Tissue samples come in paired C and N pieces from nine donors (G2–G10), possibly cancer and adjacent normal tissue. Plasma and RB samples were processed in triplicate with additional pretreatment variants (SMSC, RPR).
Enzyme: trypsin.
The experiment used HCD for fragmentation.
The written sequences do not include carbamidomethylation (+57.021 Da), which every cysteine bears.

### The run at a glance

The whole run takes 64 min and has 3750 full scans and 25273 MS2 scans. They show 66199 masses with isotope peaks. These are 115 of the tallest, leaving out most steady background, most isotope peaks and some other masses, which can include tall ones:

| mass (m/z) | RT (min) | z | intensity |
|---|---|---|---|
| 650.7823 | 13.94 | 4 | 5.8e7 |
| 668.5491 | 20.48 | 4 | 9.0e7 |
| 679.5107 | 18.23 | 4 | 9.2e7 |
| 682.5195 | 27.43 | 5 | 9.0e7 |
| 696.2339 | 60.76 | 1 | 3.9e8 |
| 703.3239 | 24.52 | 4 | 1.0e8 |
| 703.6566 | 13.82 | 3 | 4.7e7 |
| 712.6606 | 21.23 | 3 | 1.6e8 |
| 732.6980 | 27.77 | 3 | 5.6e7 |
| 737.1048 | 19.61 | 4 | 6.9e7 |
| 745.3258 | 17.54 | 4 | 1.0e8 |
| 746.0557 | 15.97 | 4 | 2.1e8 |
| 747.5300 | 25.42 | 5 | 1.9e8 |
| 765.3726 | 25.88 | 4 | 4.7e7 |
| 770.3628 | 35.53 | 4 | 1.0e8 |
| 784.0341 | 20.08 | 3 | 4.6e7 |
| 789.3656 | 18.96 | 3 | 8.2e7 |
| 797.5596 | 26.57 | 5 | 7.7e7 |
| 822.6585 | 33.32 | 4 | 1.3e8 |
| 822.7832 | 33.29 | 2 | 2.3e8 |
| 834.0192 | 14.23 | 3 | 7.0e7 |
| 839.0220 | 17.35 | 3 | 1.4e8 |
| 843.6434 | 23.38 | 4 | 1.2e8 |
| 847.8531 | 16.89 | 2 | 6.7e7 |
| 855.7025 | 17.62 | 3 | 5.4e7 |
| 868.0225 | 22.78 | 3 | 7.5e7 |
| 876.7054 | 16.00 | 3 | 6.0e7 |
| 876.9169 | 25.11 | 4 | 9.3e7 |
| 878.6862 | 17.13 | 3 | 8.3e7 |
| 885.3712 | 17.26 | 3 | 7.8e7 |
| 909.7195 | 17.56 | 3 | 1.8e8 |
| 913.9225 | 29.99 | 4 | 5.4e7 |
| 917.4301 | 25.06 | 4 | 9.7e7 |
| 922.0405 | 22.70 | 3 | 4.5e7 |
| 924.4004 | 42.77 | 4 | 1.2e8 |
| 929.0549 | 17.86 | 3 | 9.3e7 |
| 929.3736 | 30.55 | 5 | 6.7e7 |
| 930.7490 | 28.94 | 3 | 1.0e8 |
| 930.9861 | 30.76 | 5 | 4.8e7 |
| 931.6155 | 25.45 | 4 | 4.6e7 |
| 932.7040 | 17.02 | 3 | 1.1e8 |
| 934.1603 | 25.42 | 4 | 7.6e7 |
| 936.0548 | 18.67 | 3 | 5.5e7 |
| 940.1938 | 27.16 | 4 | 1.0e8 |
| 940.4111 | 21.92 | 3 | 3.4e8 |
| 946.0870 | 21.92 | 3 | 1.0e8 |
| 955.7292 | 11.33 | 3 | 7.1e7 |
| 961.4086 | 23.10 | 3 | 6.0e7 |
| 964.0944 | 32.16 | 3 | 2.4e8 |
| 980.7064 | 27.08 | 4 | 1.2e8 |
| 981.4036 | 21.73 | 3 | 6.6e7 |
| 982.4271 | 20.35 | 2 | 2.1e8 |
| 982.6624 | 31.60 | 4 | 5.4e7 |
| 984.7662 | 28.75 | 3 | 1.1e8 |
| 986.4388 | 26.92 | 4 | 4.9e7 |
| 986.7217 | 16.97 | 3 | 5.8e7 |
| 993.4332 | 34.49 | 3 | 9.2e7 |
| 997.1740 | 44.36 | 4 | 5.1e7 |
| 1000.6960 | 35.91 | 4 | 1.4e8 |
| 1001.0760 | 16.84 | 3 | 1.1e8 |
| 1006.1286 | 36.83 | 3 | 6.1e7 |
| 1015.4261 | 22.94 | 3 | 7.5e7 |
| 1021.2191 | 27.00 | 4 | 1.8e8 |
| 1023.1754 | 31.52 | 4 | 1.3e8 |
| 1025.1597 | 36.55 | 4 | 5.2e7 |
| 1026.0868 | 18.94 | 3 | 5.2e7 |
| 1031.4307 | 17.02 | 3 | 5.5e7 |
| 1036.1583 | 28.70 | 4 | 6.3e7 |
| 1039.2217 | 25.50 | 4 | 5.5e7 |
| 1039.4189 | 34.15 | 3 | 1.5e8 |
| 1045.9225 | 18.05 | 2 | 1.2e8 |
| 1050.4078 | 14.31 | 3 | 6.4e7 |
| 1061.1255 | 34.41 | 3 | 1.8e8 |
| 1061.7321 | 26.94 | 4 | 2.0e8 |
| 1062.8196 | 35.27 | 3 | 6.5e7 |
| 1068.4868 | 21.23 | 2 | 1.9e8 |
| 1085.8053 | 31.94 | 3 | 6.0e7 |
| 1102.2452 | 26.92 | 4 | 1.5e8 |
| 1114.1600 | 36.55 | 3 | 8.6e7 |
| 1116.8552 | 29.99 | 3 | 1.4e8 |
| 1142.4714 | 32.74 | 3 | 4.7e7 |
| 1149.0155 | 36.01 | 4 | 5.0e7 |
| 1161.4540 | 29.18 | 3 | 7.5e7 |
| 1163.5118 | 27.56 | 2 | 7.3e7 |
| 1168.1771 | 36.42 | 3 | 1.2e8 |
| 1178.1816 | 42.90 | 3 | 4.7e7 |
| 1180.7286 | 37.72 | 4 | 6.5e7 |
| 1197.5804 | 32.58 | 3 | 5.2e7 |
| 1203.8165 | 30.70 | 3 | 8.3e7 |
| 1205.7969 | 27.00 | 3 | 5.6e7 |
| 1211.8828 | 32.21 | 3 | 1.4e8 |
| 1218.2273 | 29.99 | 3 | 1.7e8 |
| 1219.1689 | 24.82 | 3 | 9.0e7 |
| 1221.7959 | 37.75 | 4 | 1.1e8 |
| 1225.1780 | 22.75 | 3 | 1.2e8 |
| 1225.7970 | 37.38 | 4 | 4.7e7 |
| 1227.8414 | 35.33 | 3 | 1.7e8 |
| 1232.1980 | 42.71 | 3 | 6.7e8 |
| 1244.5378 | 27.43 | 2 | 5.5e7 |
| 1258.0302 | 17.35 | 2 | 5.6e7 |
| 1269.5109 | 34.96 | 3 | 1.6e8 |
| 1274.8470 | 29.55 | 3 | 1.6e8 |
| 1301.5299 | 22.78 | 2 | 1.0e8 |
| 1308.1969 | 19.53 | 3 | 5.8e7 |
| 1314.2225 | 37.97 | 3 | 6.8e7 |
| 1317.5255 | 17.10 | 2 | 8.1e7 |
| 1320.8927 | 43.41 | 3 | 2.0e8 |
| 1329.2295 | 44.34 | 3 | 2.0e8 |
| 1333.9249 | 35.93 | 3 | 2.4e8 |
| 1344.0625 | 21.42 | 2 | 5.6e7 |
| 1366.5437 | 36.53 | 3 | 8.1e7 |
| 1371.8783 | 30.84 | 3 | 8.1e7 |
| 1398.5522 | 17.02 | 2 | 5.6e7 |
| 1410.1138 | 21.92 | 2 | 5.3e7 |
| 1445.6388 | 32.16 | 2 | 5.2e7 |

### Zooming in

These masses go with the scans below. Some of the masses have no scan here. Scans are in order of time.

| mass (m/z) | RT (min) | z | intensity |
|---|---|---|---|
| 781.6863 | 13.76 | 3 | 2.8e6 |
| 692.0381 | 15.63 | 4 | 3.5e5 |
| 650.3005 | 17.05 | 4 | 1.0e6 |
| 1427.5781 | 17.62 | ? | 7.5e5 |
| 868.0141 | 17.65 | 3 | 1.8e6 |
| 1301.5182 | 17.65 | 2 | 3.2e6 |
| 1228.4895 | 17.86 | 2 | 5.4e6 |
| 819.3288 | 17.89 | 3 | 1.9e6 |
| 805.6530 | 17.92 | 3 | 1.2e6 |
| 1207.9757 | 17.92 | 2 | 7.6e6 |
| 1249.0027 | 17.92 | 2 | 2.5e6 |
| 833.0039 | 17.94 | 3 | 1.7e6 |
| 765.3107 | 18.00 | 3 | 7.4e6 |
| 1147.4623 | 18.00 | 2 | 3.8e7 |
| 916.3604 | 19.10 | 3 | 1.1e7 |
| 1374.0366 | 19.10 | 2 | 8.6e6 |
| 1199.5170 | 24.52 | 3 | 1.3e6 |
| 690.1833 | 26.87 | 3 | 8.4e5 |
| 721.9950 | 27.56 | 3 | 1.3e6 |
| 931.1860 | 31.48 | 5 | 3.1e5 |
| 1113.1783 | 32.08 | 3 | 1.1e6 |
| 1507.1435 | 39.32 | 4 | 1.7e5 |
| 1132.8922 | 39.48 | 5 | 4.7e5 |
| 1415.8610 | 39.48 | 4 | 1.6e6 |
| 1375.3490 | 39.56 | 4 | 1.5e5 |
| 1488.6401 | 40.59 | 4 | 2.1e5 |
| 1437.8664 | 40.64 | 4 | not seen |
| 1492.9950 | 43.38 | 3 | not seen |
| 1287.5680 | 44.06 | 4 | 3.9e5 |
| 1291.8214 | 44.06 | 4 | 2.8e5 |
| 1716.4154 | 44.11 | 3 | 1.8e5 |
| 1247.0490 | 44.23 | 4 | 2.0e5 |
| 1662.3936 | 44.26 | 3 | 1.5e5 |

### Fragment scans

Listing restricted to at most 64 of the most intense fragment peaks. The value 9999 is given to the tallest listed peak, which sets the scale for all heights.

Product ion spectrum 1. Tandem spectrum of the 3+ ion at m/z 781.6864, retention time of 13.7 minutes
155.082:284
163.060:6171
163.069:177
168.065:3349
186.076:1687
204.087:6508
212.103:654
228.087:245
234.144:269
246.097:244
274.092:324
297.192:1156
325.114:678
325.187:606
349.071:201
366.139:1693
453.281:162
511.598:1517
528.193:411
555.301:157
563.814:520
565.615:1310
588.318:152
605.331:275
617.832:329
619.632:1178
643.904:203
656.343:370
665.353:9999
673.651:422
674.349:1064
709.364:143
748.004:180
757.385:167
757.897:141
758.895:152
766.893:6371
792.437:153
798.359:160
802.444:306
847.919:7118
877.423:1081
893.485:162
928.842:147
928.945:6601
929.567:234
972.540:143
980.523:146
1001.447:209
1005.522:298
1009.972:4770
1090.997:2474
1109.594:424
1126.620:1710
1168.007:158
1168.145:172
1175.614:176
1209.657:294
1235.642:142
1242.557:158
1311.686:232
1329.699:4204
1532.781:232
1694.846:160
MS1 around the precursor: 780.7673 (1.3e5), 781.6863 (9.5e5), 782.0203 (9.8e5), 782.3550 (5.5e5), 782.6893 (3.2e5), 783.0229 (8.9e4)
Matched peaks:
y2: 234.144
y6: 674.349
y7: 802.444
y9: 972.540
b2: 155.082
b3: 212.103
b4: 325.187
b5: 453.281
b8: 792.437
b9: 893.485
b10: 980.523
y6-H2O: 656.343
a4: 297.192
HexNAc-2H2O: 168.065
HexNAc-H2O: 186.076
HexNAc: 204.087
HexHexNAc: 366.139
Y2 3+: 511.598
Hex2HexNAc: 528.193
Y0 2+: 563.814
Y3 3+: 565.615
Y4 3+: 619.632
Y1 2+: 665.353
Y5 3+: 673.651
Y2 2+: 766.893
Y3 2+: 847.919
Y4 2+: 928.945
Y5 2+: 1009.972
Y0: 1126.620
Y1: 1329.699
Y2: 1532.781
Y3: 1694.846
Proposed sequence: GPGIKPN[Glycan:HexNAc2Hex5]QTSK [0.90]

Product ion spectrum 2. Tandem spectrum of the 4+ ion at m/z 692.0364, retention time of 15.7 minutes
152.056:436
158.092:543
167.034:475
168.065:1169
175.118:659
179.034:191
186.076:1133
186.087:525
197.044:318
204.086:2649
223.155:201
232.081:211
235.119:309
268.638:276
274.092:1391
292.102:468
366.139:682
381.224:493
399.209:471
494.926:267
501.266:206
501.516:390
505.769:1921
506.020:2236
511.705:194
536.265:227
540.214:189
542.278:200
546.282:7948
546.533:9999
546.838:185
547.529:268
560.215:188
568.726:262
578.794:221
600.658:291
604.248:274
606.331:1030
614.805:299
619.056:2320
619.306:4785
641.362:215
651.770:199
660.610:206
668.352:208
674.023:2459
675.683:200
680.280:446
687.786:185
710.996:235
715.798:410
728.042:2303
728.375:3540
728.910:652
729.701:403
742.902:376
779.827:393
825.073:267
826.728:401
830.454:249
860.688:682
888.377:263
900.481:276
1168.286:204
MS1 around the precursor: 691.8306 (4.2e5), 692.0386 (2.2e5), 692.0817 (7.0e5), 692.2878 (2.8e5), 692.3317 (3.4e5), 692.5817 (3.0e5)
Matched peaks:
y3: 381.224
y7: 888.377
y13 2+: 651.770
y15 2+: 715.798
y17 2+: 779.827
y31 3+: 860.688
b2: 186.087
b7: 680.280
b13 2+: 511.705
b14 2+: 540.214
b15 2+: 568.726
b16 2+: 604.248
b15-NH3 2+: 560.215
a2: 158.092
parent-NH3 4+: 687.786
Proposed sequence: NAGDQHGGGGGGGGGAGAAGGGGGGENYDDPHK [0.90]

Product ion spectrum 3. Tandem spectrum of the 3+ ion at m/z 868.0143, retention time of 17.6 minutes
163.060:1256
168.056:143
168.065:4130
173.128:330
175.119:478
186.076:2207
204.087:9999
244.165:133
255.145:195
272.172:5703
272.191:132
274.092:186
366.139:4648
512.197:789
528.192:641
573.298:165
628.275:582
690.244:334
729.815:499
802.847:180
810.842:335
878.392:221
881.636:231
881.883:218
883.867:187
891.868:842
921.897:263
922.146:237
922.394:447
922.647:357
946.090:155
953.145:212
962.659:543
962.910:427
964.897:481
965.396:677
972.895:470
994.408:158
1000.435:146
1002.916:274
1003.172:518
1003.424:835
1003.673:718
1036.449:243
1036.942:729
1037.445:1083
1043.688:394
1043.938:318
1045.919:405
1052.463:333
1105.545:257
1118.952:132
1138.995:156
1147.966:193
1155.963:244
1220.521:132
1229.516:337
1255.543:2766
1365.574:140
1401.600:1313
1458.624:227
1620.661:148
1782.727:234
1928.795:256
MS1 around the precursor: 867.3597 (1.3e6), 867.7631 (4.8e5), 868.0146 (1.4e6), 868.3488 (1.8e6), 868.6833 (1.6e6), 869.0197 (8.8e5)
Matched peaks:
y1: 175.119
y2: 272.172
y5: 573.298
y2-NH3: 255.145
HexNAc-2H2O: 168.065
HexNAc-H2O: 186.076
HexNAc: 204.087
HexHexNAc: 366.139
HexHexNAcFuc: 512.197
Hex2HexNAc: 528.192
Y1 2+: 628.275
Y2 2+: 729.815
Y2+Fuc 2+: 802.847
Y3 2+: 810.842
Y4 2+: 891.868
Y5 2+: 972.895
Y0: 1052.463
Y1: 1255.543
Y1+Fuc: 1401.600
Y2: 1458.624
Y3: 1620.661
Y4: 1782.727
Proposed sequence: SYNDSVDPR, glycosylated (about 1550 Da of glycan, composition uncertain) [0.90]

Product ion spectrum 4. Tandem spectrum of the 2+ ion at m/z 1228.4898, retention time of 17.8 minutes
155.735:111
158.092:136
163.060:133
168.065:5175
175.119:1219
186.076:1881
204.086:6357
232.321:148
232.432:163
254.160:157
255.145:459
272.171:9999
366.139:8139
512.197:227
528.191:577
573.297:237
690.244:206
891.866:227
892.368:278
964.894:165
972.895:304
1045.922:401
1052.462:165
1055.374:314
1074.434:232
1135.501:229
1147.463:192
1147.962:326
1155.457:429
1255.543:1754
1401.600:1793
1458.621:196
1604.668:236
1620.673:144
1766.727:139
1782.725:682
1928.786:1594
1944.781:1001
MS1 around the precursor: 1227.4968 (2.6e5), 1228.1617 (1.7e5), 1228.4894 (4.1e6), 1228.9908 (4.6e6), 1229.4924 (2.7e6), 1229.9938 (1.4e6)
Matched peaks:
y1: 175.119
y2: 272.171
y5: 573.297
y1-NH3: 158.092
y2-H2O: 254.160
y2-NH3: 255.145
HexNAc-2H2O: 168.065
HexNAc-H2O: 186.076
HexNAc: 204.086
HexHexNAc: 366.139
HexHexNAcFuc: 512.197
Hex2HexNAc: 528.191
Y4 2+: 891.866
Y5 2+: 972.895
Y0: 1052.462
Y1: 1255.543
Y1+Fuc: 1401.600
Y2: 1458.621
Y2+Fuc: 1604.668
Y3: 1620.673
Y4: 1782.725
Y5: 1944.781
Y4 2+ isotope: 892.368
Proposed sequence: SYN[Glycan:HexNAc3Hex4Fuc1]DSVDPR [0.90]

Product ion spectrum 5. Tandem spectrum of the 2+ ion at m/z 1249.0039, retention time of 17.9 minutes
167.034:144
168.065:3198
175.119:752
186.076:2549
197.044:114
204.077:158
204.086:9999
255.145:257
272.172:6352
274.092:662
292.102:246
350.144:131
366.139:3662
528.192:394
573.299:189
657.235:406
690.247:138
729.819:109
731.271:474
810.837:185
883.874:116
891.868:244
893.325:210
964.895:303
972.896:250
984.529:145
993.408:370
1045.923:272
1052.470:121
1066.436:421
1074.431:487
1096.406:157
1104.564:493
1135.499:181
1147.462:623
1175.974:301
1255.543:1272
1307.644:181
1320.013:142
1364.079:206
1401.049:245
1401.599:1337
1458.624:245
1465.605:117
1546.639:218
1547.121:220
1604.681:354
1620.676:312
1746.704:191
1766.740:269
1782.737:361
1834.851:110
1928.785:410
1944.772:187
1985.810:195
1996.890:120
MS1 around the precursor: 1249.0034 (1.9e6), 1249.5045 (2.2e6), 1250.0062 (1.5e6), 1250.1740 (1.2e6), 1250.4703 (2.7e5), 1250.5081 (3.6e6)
Matched peaks:
y1: 175.119
y2: 272.172
y5: 573.299
y2-NH3: 255.145
HexNAc-2H2O: 168.065
HexNAc-H2O: 186.076
HexNAc: 204.086
HexHexNAc: 366.139
Hex2HexNAc: 528.192
Y2 2+: 729.819
Y3 2+: 810.837
Y4 2+: 891.868
Y5 2+: 972.896
Y0: 1052.470
Y1: 1255.543
Y1+Fuc: 1401.599
Y2: 1458.624
Y2+Fuc: 1604.681
Y3: 1620.676
Y4: 1782.737
Y5: 1944.772
Proposed sequence: SYNDSVDPR carrying about 1445 Da of N-glycan of unsettled composition [0.90]

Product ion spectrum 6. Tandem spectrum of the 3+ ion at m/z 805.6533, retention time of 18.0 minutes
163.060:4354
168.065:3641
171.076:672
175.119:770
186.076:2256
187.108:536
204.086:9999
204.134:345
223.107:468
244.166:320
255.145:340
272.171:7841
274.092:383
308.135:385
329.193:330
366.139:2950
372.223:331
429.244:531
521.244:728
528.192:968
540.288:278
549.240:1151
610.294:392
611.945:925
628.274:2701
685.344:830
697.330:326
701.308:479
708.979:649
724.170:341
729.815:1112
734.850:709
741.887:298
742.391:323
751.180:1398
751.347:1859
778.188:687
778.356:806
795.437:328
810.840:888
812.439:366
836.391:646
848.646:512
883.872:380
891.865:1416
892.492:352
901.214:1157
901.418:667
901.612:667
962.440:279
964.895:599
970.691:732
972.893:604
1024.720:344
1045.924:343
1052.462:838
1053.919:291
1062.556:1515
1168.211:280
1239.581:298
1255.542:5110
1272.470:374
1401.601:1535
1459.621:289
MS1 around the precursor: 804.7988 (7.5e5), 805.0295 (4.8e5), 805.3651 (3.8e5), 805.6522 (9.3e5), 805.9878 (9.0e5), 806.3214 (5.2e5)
Matched peaks:
y1: 175.119
y2: 272.171
y2-NH3: 255.145
a2: 223.107
HexNAc-2H2O: 168.065
HexNAc-H2O: 186.076
HexNAc: 204.086
HexHexNAc: 366.139
Hex2HexNAc: 528.192
Y1 2+: 628.274
Y1+Fuc 2+: 701.308
Y2 2+: 729.815
Y3 2+: 810.840
Y4 2+: 891.865
Y5 2+: 972.893
Y0: 1052.462
Y1: 1255.542
Y1+Fuc: 1401.601
int SV: 187.108
Proposed sequence: SYNDSVDPR, glycosylated (about 1362 Da of glycan, composition uncertain) [0.90]

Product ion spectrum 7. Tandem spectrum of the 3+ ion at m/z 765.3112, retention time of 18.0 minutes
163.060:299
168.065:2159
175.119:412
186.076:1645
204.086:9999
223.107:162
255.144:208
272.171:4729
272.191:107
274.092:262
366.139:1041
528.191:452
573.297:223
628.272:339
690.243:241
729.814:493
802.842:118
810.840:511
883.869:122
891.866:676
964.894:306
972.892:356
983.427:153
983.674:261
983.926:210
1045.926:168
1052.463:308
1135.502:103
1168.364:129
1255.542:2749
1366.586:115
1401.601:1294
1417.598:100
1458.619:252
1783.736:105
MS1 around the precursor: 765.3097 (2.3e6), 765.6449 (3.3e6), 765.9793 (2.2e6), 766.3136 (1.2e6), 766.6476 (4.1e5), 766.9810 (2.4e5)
Matched peaks:
y1: 175.119
y2: 272.171
y5: 573.297
y2-NH3: 255.144
a2: 223.107
HexNAc-2H2O: 168.065
HexNAc-H2O: 186.076
HexNAc: 204.086
HexHexNAc: 366.139
Hex2HexNAc: 528.191
Y1 2+: 628.272
Y2 2+: 729.814
Y2+Fuc 2+: 802.842
Y3 2+: 810.840
Y4 2+: 891.866
Y5 2+: 972.892
Y0: 1052.463
Y1: 1255.542
Y1+Fuc: 1401.601
Y2: 1458.619
Proposed sequence: SYN[Glycan:HexNAc3Hex3Fuc1]DSVDPR [0.90]

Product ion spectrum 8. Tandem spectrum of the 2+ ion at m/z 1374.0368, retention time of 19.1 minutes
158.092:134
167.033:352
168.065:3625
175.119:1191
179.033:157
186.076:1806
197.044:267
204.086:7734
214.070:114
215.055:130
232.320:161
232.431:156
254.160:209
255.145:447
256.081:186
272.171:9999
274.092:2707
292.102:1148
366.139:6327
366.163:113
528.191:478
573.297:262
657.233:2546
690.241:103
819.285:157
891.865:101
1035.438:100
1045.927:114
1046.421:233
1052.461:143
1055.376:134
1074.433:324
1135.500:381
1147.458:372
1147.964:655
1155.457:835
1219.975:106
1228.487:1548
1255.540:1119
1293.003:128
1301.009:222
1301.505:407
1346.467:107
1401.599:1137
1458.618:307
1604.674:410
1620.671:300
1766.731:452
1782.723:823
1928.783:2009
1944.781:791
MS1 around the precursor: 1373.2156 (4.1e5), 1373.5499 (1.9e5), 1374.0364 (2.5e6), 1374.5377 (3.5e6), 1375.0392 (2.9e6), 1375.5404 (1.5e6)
Matched peaks:
y1: 175.119
y2: 272.171
y5: 573.297
y1-NH3: 158.092
y2-H2O: 254.160
y2-NH3: 255.145
HexNAc-2H2O: 168.065
HexNAc-H2O: 186.076
HexNAc: 204.086
NeuAc-H2O: 274.092
NeuAc: 292.102
HexHexNAc: 366.139
Hex2HexNAc: 528.191
HexHexNAcNeuAc: 657.233
Y4 2+: 891.865
Y0: 1052.461
Y1: 1255.540
Y1+Fuc: 1401.599
Y2: 1458.618
Y2+Fuc: 1604.674
Y3: 1620.671
Y4: 1782.723
Y5: 1944.781
Proposed sequence: SYN[Glycan:HexNAc3Hex4Fuc1NeuAc1]DSVDPR [0.90]

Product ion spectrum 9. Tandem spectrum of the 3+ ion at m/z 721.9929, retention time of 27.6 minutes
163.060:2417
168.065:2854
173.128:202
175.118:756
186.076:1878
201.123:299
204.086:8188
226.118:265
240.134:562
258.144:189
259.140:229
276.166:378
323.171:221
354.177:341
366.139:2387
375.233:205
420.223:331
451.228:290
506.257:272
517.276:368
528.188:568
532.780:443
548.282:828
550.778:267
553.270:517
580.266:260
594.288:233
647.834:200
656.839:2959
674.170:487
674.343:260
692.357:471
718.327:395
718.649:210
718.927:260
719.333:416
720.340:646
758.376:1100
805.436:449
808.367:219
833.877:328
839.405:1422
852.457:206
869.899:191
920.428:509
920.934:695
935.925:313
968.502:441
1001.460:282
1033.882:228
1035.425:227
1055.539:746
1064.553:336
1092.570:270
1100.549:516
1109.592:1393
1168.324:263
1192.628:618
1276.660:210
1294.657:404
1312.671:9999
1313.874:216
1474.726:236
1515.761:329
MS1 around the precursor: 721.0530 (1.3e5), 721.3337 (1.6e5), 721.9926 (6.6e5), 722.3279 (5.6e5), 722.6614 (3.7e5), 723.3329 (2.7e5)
Matched peaks:
y1: 175.118
y2: 276.166
y3: 375.233
y7: 852.457
b3: 258.144
y2-NH3: 259.140
b3-H2O: 240.134
HexNAc-2H2O: 168.065
HexNAc-H2O: 186.076
HexNAc: 204.086
HexHexNAc: 366.139
Hex2HexNAc: 528.188
Y1 2+: 656.839
Y2 2+: 758.376
Y3 2+: 839.405
Y4 2+: 920.428
Y5 2+: 1001.460
Y0: 1109.592
Y1: 1312.671
Y2: 1515.761
int SL-CO: 173.128
int SL: 201.123
Y4 2+ isotope: 920.934
Proposed sequence: GSLSYLN[Glycan:HexNAc2Hex4]VTR [0.90]

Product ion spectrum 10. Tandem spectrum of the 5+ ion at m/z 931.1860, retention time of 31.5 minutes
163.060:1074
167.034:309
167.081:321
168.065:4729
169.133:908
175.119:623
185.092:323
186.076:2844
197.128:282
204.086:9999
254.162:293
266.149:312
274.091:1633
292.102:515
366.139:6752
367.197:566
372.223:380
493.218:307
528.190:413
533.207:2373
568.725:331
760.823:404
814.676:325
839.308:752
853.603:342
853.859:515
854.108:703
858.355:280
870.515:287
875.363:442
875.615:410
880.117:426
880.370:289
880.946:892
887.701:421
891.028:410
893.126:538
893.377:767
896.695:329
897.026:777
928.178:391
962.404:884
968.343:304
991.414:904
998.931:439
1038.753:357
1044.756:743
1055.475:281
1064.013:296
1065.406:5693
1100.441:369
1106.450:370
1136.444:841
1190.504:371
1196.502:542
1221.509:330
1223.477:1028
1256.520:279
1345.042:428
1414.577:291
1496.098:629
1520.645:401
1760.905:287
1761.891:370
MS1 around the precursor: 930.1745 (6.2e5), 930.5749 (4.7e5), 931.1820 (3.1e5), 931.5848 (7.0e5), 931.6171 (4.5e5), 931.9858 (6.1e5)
Matched peaks:
y1: 175.119
y4: 493.218
y7: 839.308
y8: 968.343
y9: 1065.406
y9 2+: 533.207
y10: 1136.444
y10 2+: 568.725
y11: 1223.477
y14: 1520.645
y14 2+: 760.823
b2: 254.162
b16 2+: 998.931
b17 2+: 1055.475
b20 2+: 1221.509
b20 3+: 814.676
b22 2+: 1345.042
b22 3+: 897.026
b24 3+: 962.404
b25 3+: 991.414
b26 3+: 1044.756
b31 3+: 1196.502
y16-H2O 2+: 875.363
b21-NH3 2+: 1256.520
Proposed sequence: RPDFCPLQ[Deamidated]CPAHSHYELCGDSCPVSCPSLSAPEGCESACR [0.60] / R[Deamidated]PDFCPLQCPAHSHYELCGDSCPVSCPSLSAPEGCESACR [0.10]

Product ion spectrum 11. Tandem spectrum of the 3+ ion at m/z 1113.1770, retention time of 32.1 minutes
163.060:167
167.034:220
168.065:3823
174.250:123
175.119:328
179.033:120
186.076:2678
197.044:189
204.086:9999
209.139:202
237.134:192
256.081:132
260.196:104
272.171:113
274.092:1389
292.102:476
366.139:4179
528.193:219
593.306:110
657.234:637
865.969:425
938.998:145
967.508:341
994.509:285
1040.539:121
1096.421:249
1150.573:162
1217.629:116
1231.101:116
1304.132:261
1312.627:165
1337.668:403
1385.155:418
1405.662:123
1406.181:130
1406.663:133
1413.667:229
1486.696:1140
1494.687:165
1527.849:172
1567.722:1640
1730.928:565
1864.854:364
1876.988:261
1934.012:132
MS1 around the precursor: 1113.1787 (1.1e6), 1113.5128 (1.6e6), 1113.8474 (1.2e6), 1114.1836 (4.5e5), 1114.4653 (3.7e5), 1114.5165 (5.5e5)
Matched peaks:
y2: 260.196
b2: 237.134
b5: 593.306
a2: 209.139
HexNAc-2H2O: 168.065
HexNAc-H2O: 186.076
HexNAc: 204.086
HexHexNAc: 366.139
Hex2HexNAc: 528.193
Y1 2+: 865.969
Y1+Fuc 2+: 938.998
Y2 2+: 967.508
Y2+Fuc 2+: 1040.539
Y0: 1527.849
Y1: 1730.928
Y1+Fuc: 1876.988
Y2: 1934.012
Proposed sequence: HVNEINATIYLLK with an N-glycan of about 1810 Da, composition not settled [0.90]

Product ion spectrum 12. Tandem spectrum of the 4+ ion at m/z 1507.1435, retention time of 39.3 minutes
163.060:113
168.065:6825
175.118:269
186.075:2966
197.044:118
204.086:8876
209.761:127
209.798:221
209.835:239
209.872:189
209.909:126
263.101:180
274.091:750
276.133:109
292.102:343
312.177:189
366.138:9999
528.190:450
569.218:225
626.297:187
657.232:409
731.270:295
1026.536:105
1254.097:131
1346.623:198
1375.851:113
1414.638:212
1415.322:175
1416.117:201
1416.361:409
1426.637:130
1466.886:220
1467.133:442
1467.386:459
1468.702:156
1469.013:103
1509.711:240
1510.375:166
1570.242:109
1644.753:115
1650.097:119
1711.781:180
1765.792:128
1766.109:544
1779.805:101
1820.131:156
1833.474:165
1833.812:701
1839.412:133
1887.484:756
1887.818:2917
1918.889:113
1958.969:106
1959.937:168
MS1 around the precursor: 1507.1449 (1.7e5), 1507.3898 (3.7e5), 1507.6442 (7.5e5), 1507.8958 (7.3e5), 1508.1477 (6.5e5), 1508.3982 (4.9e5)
Matched peaks: nothing assigned
Proposed sequence: unassigned

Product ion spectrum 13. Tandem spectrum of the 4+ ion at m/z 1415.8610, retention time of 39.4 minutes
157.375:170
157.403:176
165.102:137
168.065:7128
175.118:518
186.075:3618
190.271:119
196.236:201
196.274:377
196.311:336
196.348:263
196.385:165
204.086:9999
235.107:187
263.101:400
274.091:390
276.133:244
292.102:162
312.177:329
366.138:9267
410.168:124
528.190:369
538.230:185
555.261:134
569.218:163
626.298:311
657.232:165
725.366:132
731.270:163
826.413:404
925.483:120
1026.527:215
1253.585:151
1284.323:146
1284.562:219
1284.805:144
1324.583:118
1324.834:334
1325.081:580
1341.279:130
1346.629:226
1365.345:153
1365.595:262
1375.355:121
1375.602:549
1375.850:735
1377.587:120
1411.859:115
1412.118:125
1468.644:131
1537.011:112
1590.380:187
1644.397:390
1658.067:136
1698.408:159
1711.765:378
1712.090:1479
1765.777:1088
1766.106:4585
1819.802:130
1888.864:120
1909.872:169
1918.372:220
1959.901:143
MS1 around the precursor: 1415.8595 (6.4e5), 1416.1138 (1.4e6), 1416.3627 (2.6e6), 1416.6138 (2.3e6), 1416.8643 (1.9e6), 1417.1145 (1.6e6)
Matched peaks: nothing assigned
Proposed sequence: unassigned

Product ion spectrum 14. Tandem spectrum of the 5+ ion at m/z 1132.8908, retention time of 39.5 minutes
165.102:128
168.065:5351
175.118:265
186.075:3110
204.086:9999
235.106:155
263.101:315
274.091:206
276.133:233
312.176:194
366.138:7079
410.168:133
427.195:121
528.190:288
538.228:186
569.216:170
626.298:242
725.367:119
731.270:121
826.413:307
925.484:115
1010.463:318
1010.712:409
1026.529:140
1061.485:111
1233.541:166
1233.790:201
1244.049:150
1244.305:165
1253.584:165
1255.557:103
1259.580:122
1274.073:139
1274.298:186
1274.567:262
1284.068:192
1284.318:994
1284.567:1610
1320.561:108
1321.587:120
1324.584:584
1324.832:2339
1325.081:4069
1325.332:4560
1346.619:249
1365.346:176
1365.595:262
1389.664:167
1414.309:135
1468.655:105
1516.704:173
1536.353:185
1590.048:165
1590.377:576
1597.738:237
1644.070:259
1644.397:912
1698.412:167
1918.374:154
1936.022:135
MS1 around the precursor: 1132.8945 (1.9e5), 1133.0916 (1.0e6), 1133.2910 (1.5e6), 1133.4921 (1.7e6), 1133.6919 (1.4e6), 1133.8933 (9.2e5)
Matched peaks:
y1: 175.118
y2: 312.176
y5: 626.298
y6: 725.367
y7: 826.413
y8: 925.484
y9: 1026.529
b2: 263.101
b3: 410.168
b4: 538.228
b23 2+: 1274.567
a2: 235.106
HexNAc-2H2O: 168.065
HexNAc-H2O: 186.075
HexNAc: 204.086
HexHexNAc: 366.138
Hex2HexNAc: 528.190
Y1 3+: 1346.619
Y2 3+: 1414.309
int FQ: 276.133
Proposed sequence: FDFQGTCEYLLSAPCHGPPLGAEN[Glycan:HexNAc5Hex5]FTVTVANEHR [0.90]

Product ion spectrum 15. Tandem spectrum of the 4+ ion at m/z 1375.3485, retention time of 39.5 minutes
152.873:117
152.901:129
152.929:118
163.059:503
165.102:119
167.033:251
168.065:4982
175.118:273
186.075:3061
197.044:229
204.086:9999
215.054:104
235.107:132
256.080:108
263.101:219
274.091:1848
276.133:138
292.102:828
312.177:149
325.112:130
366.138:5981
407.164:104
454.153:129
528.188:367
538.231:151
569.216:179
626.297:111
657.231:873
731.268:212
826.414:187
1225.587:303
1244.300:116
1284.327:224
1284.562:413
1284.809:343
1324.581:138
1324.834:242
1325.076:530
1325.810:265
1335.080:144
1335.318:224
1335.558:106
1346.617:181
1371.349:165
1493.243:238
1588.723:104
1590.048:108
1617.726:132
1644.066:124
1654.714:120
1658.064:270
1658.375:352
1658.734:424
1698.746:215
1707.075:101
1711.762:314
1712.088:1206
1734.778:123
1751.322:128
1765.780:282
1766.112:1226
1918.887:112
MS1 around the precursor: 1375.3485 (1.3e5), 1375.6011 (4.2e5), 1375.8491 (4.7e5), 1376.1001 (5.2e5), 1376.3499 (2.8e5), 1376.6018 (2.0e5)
Matched peaks: nothing assigned
Proposed sequence: unidentified

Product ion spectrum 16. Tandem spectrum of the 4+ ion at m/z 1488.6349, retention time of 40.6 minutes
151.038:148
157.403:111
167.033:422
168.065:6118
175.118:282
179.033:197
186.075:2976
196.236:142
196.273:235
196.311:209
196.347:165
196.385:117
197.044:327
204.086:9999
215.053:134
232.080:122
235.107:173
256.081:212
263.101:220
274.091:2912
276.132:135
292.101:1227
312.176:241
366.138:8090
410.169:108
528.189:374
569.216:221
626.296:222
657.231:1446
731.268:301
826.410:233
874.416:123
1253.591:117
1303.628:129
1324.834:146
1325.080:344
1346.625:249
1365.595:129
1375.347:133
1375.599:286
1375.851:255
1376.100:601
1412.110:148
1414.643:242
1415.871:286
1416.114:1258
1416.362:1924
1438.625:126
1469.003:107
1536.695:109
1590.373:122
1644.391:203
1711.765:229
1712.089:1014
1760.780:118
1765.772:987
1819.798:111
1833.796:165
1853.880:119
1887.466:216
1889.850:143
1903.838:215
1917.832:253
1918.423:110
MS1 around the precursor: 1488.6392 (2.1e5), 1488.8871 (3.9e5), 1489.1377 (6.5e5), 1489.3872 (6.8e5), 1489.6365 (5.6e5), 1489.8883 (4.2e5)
Matched peaks: nothing assigned
Proposed sequence: no peptide assigned

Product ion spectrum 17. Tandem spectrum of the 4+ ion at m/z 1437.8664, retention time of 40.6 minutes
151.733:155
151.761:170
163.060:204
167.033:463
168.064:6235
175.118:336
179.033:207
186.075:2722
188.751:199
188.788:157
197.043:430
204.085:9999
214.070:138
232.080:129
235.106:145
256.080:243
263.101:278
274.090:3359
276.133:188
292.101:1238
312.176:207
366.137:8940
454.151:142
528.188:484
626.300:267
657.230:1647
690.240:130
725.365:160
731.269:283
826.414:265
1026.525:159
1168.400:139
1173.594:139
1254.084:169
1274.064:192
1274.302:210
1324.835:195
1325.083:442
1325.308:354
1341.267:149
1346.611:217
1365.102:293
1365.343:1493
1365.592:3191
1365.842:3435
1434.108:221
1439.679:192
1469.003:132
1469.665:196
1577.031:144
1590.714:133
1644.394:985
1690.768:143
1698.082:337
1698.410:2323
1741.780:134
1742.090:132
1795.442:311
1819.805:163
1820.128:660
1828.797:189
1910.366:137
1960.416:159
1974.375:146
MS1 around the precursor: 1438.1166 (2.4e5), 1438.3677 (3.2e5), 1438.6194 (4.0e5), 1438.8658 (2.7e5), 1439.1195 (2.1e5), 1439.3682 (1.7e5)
Matched peaks: nothing assigned
Proposed sequence: unassigned

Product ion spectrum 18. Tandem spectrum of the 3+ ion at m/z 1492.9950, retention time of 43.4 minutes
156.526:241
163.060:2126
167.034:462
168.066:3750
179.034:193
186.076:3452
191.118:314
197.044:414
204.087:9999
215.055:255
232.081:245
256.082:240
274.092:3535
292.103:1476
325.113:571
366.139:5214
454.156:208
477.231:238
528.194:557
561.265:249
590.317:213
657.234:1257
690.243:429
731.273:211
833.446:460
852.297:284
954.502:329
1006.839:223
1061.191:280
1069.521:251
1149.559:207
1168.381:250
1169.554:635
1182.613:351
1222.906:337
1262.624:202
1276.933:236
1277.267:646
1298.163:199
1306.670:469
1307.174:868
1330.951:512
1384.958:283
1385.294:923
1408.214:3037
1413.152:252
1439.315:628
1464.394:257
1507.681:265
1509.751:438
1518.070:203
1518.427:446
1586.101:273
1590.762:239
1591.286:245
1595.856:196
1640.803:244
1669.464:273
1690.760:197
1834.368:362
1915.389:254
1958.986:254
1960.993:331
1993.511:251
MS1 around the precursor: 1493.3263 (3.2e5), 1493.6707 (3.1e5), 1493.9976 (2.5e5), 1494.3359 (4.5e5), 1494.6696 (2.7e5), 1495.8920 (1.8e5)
Matched peaks:
y4: 477.231
y5: 590.317
y8: 954.502
y9: 1069.521
y10: 1182.613
b5: 561.265
y21-NH3 2+: 1262.624
a2: 191.118
HexNAc-2H2O: 168.066
HexNAc-H2O: 186.076
HexNAc: 204.087
HexHexNAc: 366.139
Hex2HexNAc: 528.194
Y2 3+: 1006.839
Y0 2+: 1306.670
Y1 2+: 1408.214
Y2 2+: 1509.751
Y3 2+: 1590.762
Y0 2+ isotope: 1307.174
Proposed sequence: AFENVTDLQWLILDHNLLENSK plus an N-glycan near 1865 Da; its composition is open [0.90]

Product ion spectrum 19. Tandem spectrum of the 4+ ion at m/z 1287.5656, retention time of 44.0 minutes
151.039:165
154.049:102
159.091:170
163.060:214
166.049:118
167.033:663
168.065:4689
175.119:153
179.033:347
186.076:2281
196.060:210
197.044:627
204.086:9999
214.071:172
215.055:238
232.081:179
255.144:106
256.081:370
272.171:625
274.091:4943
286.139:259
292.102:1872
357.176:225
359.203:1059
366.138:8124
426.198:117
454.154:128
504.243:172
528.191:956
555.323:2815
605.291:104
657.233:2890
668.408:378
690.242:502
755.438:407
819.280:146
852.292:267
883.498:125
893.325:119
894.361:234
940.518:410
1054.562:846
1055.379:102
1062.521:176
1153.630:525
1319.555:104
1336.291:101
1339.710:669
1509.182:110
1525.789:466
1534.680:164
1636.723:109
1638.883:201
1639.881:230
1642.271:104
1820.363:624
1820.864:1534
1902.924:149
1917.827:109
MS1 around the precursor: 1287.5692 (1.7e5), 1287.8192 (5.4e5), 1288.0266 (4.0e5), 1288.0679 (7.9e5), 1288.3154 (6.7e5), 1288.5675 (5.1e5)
Matched peaks: nothing assigned
Proposed sequence: unknown

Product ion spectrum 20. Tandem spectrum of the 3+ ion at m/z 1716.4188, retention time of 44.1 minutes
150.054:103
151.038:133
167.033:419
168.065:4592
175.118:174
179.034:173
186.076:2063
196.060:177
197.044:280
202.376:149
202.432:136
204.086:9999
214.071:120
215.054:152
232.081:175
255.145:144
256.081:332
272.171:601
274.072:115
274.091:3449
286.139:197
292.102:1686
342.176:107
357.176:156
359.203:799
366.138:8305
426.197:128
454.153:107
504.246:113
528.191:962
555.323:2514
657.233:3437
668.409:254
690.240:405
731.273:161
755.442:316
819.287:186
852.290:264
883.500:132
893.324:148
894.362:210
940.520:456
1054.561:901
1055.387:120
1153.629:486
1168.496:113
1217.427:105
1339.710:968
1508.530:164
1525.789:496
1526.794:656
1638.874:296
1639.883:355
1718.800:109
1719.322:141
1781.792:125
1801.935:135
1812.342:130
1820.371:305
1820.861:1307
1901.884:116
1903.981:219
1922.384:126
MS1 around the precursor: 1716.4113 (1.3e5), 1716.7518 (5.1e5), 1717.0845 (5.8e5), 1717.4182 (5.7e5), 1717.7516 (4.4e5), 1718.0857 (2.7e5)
Matched peaks: nothing assigned
Proposed sequence: unknown

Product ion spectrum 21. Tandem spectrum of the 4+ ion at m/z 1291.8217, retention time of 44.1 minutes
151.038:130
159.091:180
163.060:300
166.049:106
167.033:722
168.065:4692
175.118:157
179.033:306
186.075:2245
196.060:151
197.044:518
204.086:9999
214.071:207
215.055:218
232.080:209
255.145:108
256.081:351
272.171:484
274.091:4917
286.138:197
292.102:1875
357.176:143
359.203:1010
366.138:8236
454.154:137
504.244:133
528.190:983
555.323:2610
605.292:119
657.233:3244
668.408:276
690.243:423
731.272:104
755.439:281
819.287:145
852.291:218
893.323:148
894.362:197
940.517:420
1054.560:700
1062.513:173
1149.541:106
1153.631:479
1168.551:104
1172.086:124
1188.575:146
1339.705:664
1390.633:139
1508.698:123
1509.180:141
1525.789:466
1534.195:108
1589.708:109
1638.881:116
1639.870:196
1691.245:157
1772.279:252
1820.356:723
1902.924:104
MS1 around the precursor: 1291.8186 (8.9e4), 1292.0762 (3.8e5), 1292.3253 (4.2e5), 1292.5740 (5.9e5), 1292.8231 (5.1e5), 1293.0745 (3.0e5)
Matched peaks: nothing assigned
Proposed sequence: no peptide assigned

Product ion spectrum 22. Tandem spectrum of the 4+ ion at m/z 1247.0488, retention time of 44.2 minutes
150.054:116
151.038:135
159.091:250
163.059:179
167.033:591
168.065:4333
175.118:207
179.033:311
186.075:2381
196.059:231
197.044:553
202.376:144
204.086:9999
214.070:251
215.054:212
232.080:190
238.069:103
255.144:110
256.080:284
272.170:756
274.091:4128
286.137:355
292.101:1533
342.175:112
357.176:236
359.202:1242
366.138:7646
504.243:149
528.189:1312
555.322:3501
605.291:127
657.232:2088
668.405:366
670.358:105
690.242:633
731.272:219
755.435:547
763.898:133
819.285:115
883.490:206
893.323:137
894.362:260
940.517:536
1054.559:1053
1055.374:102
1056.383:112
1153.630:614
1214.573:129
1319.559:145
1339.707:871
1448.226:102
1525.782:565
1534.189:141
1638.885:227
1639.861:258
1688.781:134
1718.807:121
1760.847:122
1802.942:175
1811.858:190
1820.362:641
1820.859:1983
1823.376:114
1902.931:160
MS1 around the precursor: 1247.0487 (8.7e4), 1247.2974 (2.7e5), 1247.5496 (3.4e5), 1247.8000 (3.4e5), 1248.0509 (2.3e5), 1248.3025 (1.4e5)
Matched peaks:
y1: 175.118
y2: 272.170
y3: 359.202
y5: 555.322
y6: 668.405
y7: 755.435
y8: 883.490
y9: 940.517
y10: 1054.559
y11: 1153.630
y12: 1339.707
y12 2+: 670.358
y13: 1525.782
b3: 286.137
b4: 357.176
b5: 504.243
b6: 605.291
b8: 894.362
b12: 1319.559
y2-NH3: 255.144
y3-NH3: 342.175
HexNAc-2H2O: 168.065
HexNAc-H2O: 186.075
HexNAc: 204.086
NeuAc-H2O: 274.091
NeuAc: 292.101
HexHexNAc: 366.138
Hex2HexNAc: 528.189
HexHexNAcNeuAc: 657.232
Y0 2+: 1718.807
Y1 2+: 1820.362
immonium W: 159.091
Y1 2+ isotope: 1820.859
Proposed sequence: DAVAFTCEPEAQN[Glycan:HexNAc3Hex4NeuAc1]TTYLWWVNGQSLPVSPR [0.90]

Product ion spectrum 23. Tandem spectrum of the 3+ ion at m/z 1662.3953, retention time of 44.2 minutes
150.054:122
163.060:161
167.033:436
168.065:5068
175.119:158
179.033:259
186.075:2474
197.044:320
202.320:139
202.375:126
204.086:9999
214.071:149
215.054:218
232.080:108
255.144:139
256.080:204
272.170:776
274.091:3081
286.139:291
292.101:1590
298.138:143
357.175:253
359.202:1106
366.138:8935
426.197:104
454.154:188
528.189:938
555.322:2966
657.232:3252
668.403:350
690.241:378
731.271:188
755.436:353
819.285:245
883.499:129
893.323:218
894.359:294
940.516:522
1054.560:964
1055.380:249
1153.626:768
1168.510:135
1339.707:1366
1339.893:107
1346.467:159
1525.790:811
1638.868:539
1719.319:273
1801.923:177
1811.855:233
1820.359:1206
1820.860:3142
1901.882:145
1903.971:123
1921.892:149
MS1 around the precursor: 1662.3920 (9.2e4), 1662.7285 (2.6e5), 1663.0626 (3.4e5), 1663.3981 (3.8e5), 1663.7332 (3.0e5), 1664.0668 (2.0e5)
Matched peaks:
y1: 175.119
y2: 272.170
y3: 359.202
y5: 555.322
y6: 668.403
y7: 755.436
y8: 883.499
y9: 940.516
y10: 1054.560
y11: 1153.626
y12: 1339.707
y13: 1525.790
y14: 1638.868
y15: 1801.923
b3: 286.139
b4: 357.175
b8: 894.359
y2-NH3: 255.144
HexNAc-2H2O: 168.065
HexNAc-H2O: 186.075
HexNAc: 204.086
NeuAc-H2O: 274.091
NeuAc: 292.101
HexHexNAc: 366.138
Hex2HexNAc: 528.189
HexHexNAcNeuAc: 657.232
Y1 2+: 1820.359
Y2 2+: 1921.892
int PEA: 298.138
int PEAQ: 426.197
Y1 2+ isotope: 1820.860
Proposed sequence: DAVAFTCEPEAQN[Glycan:HexNAc3Hex4NeuAc1]TTYLWWVNGQSLPVSPR [0.90]

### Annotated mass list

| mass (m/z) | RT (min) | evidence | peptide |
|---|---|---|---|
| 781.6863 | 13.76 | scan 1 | GPGIKPN[Glycan:HexNAc2Hex5]QTSK |
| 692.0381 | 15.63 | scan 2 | NAGDQHGGGGGGGGGAGAAGGGGGGENYDDPHK |
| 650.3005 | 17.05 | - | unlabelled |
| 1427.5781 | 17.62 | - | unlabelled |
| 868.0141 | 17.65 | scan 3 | SYNDSVDPR with an N-glycan of about 1550 Da, composition not settled |
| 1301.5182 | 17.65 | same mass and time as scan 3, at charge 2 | SYNDSVDPR carrying about 1550 Da of N-glycan of unsettled composition |
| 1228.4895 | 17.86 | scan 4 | SYN[Glycan:HexNAc3Hex4Fuc1]DSVDPR |
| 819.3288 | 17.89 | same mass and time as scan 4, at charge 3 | SYN[Glycan:HexNAc3Hex4Fuc1]DSVDPR |
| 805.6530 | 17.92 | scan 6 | SYNDSVDPR with an N-glycan of about 1362 Da, composition not settled |
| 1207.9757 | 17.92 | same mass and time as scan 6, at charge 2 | SYNDSVDPR with an N-glycan of about 1362 Da, composition not settled |
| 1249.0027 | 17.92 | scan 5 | SYNDSVDPR carrying about 1445 Da of N-glycan of unsettled composition |
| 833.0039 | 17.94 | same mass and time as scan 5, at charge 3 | SYNDSVDPR plus an N-glycan near 1445 Da; its composition is open |
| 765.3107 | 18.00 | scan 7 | SYN[Glycan:HexNAc3Hex3Fuc1]DSVDPR |
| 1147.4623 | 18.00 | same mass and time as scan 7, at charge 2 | SYN[Glycan:HexNAc3Hex3Fuc1]DSVDPR |
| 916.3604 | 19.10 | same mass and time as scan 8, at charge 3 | SYN[Glycan:HexNAc3Hex4Fuc1NeuAc1]DSVDPR |
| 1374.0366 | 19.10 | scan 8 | SYN[Glycan:HexNAc3Hex4Fuc1NeuAc1]DSVDPR |
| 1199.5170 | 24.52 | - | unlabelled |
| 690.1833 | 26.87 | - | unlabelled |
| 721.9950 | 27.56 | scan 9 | GSLSYLN[Glycan:HexNAc2Hex4]VTR |
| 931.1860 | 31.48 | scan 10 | RPDFCPLQ[Deamidated]CPAHSHYELCGDSCPVSCPSLSAPEGCESACR (uncertain) |
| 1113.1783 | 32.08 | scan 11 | HVNEINATIYLLK, glycosylated (about 1810 Da of glycan, composition uncertain) |
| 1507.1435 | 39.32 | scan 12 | unlabelled |
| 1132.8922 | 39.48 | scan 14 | FDFQGTCEYLLSAPCHGPPLGAEN[Glycan:HexNAc5Hex5]FTVTVANEHR |
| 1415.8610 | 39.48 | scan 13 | unlabelled |
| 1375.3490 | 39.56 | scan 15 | unlabelled |
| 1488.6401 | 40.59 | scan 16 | unlabelled |
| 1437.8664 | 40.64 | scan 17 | unlabelled |
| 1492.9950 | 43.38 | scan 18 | AFENVTDLQWLILDHNLLENSK plus an N-glycan near 1865 Da; its composition is open |
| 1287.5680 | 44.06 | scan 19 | unlabelled |
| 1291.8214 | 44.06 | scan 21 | unlabelled |
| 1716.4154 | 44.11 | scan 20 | unlabelled |
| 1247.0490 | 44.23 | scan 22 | DAVAFTCEPEAQN[Glycan:HexNAc3Hex4NeuAc1]TTYLWWVNGQSLPVSPR |
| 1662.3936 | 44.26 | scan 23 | DAVAFTCEPEAQN[Glycan:HexNAc3Hex4NeuAc1]TTYLWWVNGQSLPVSPR |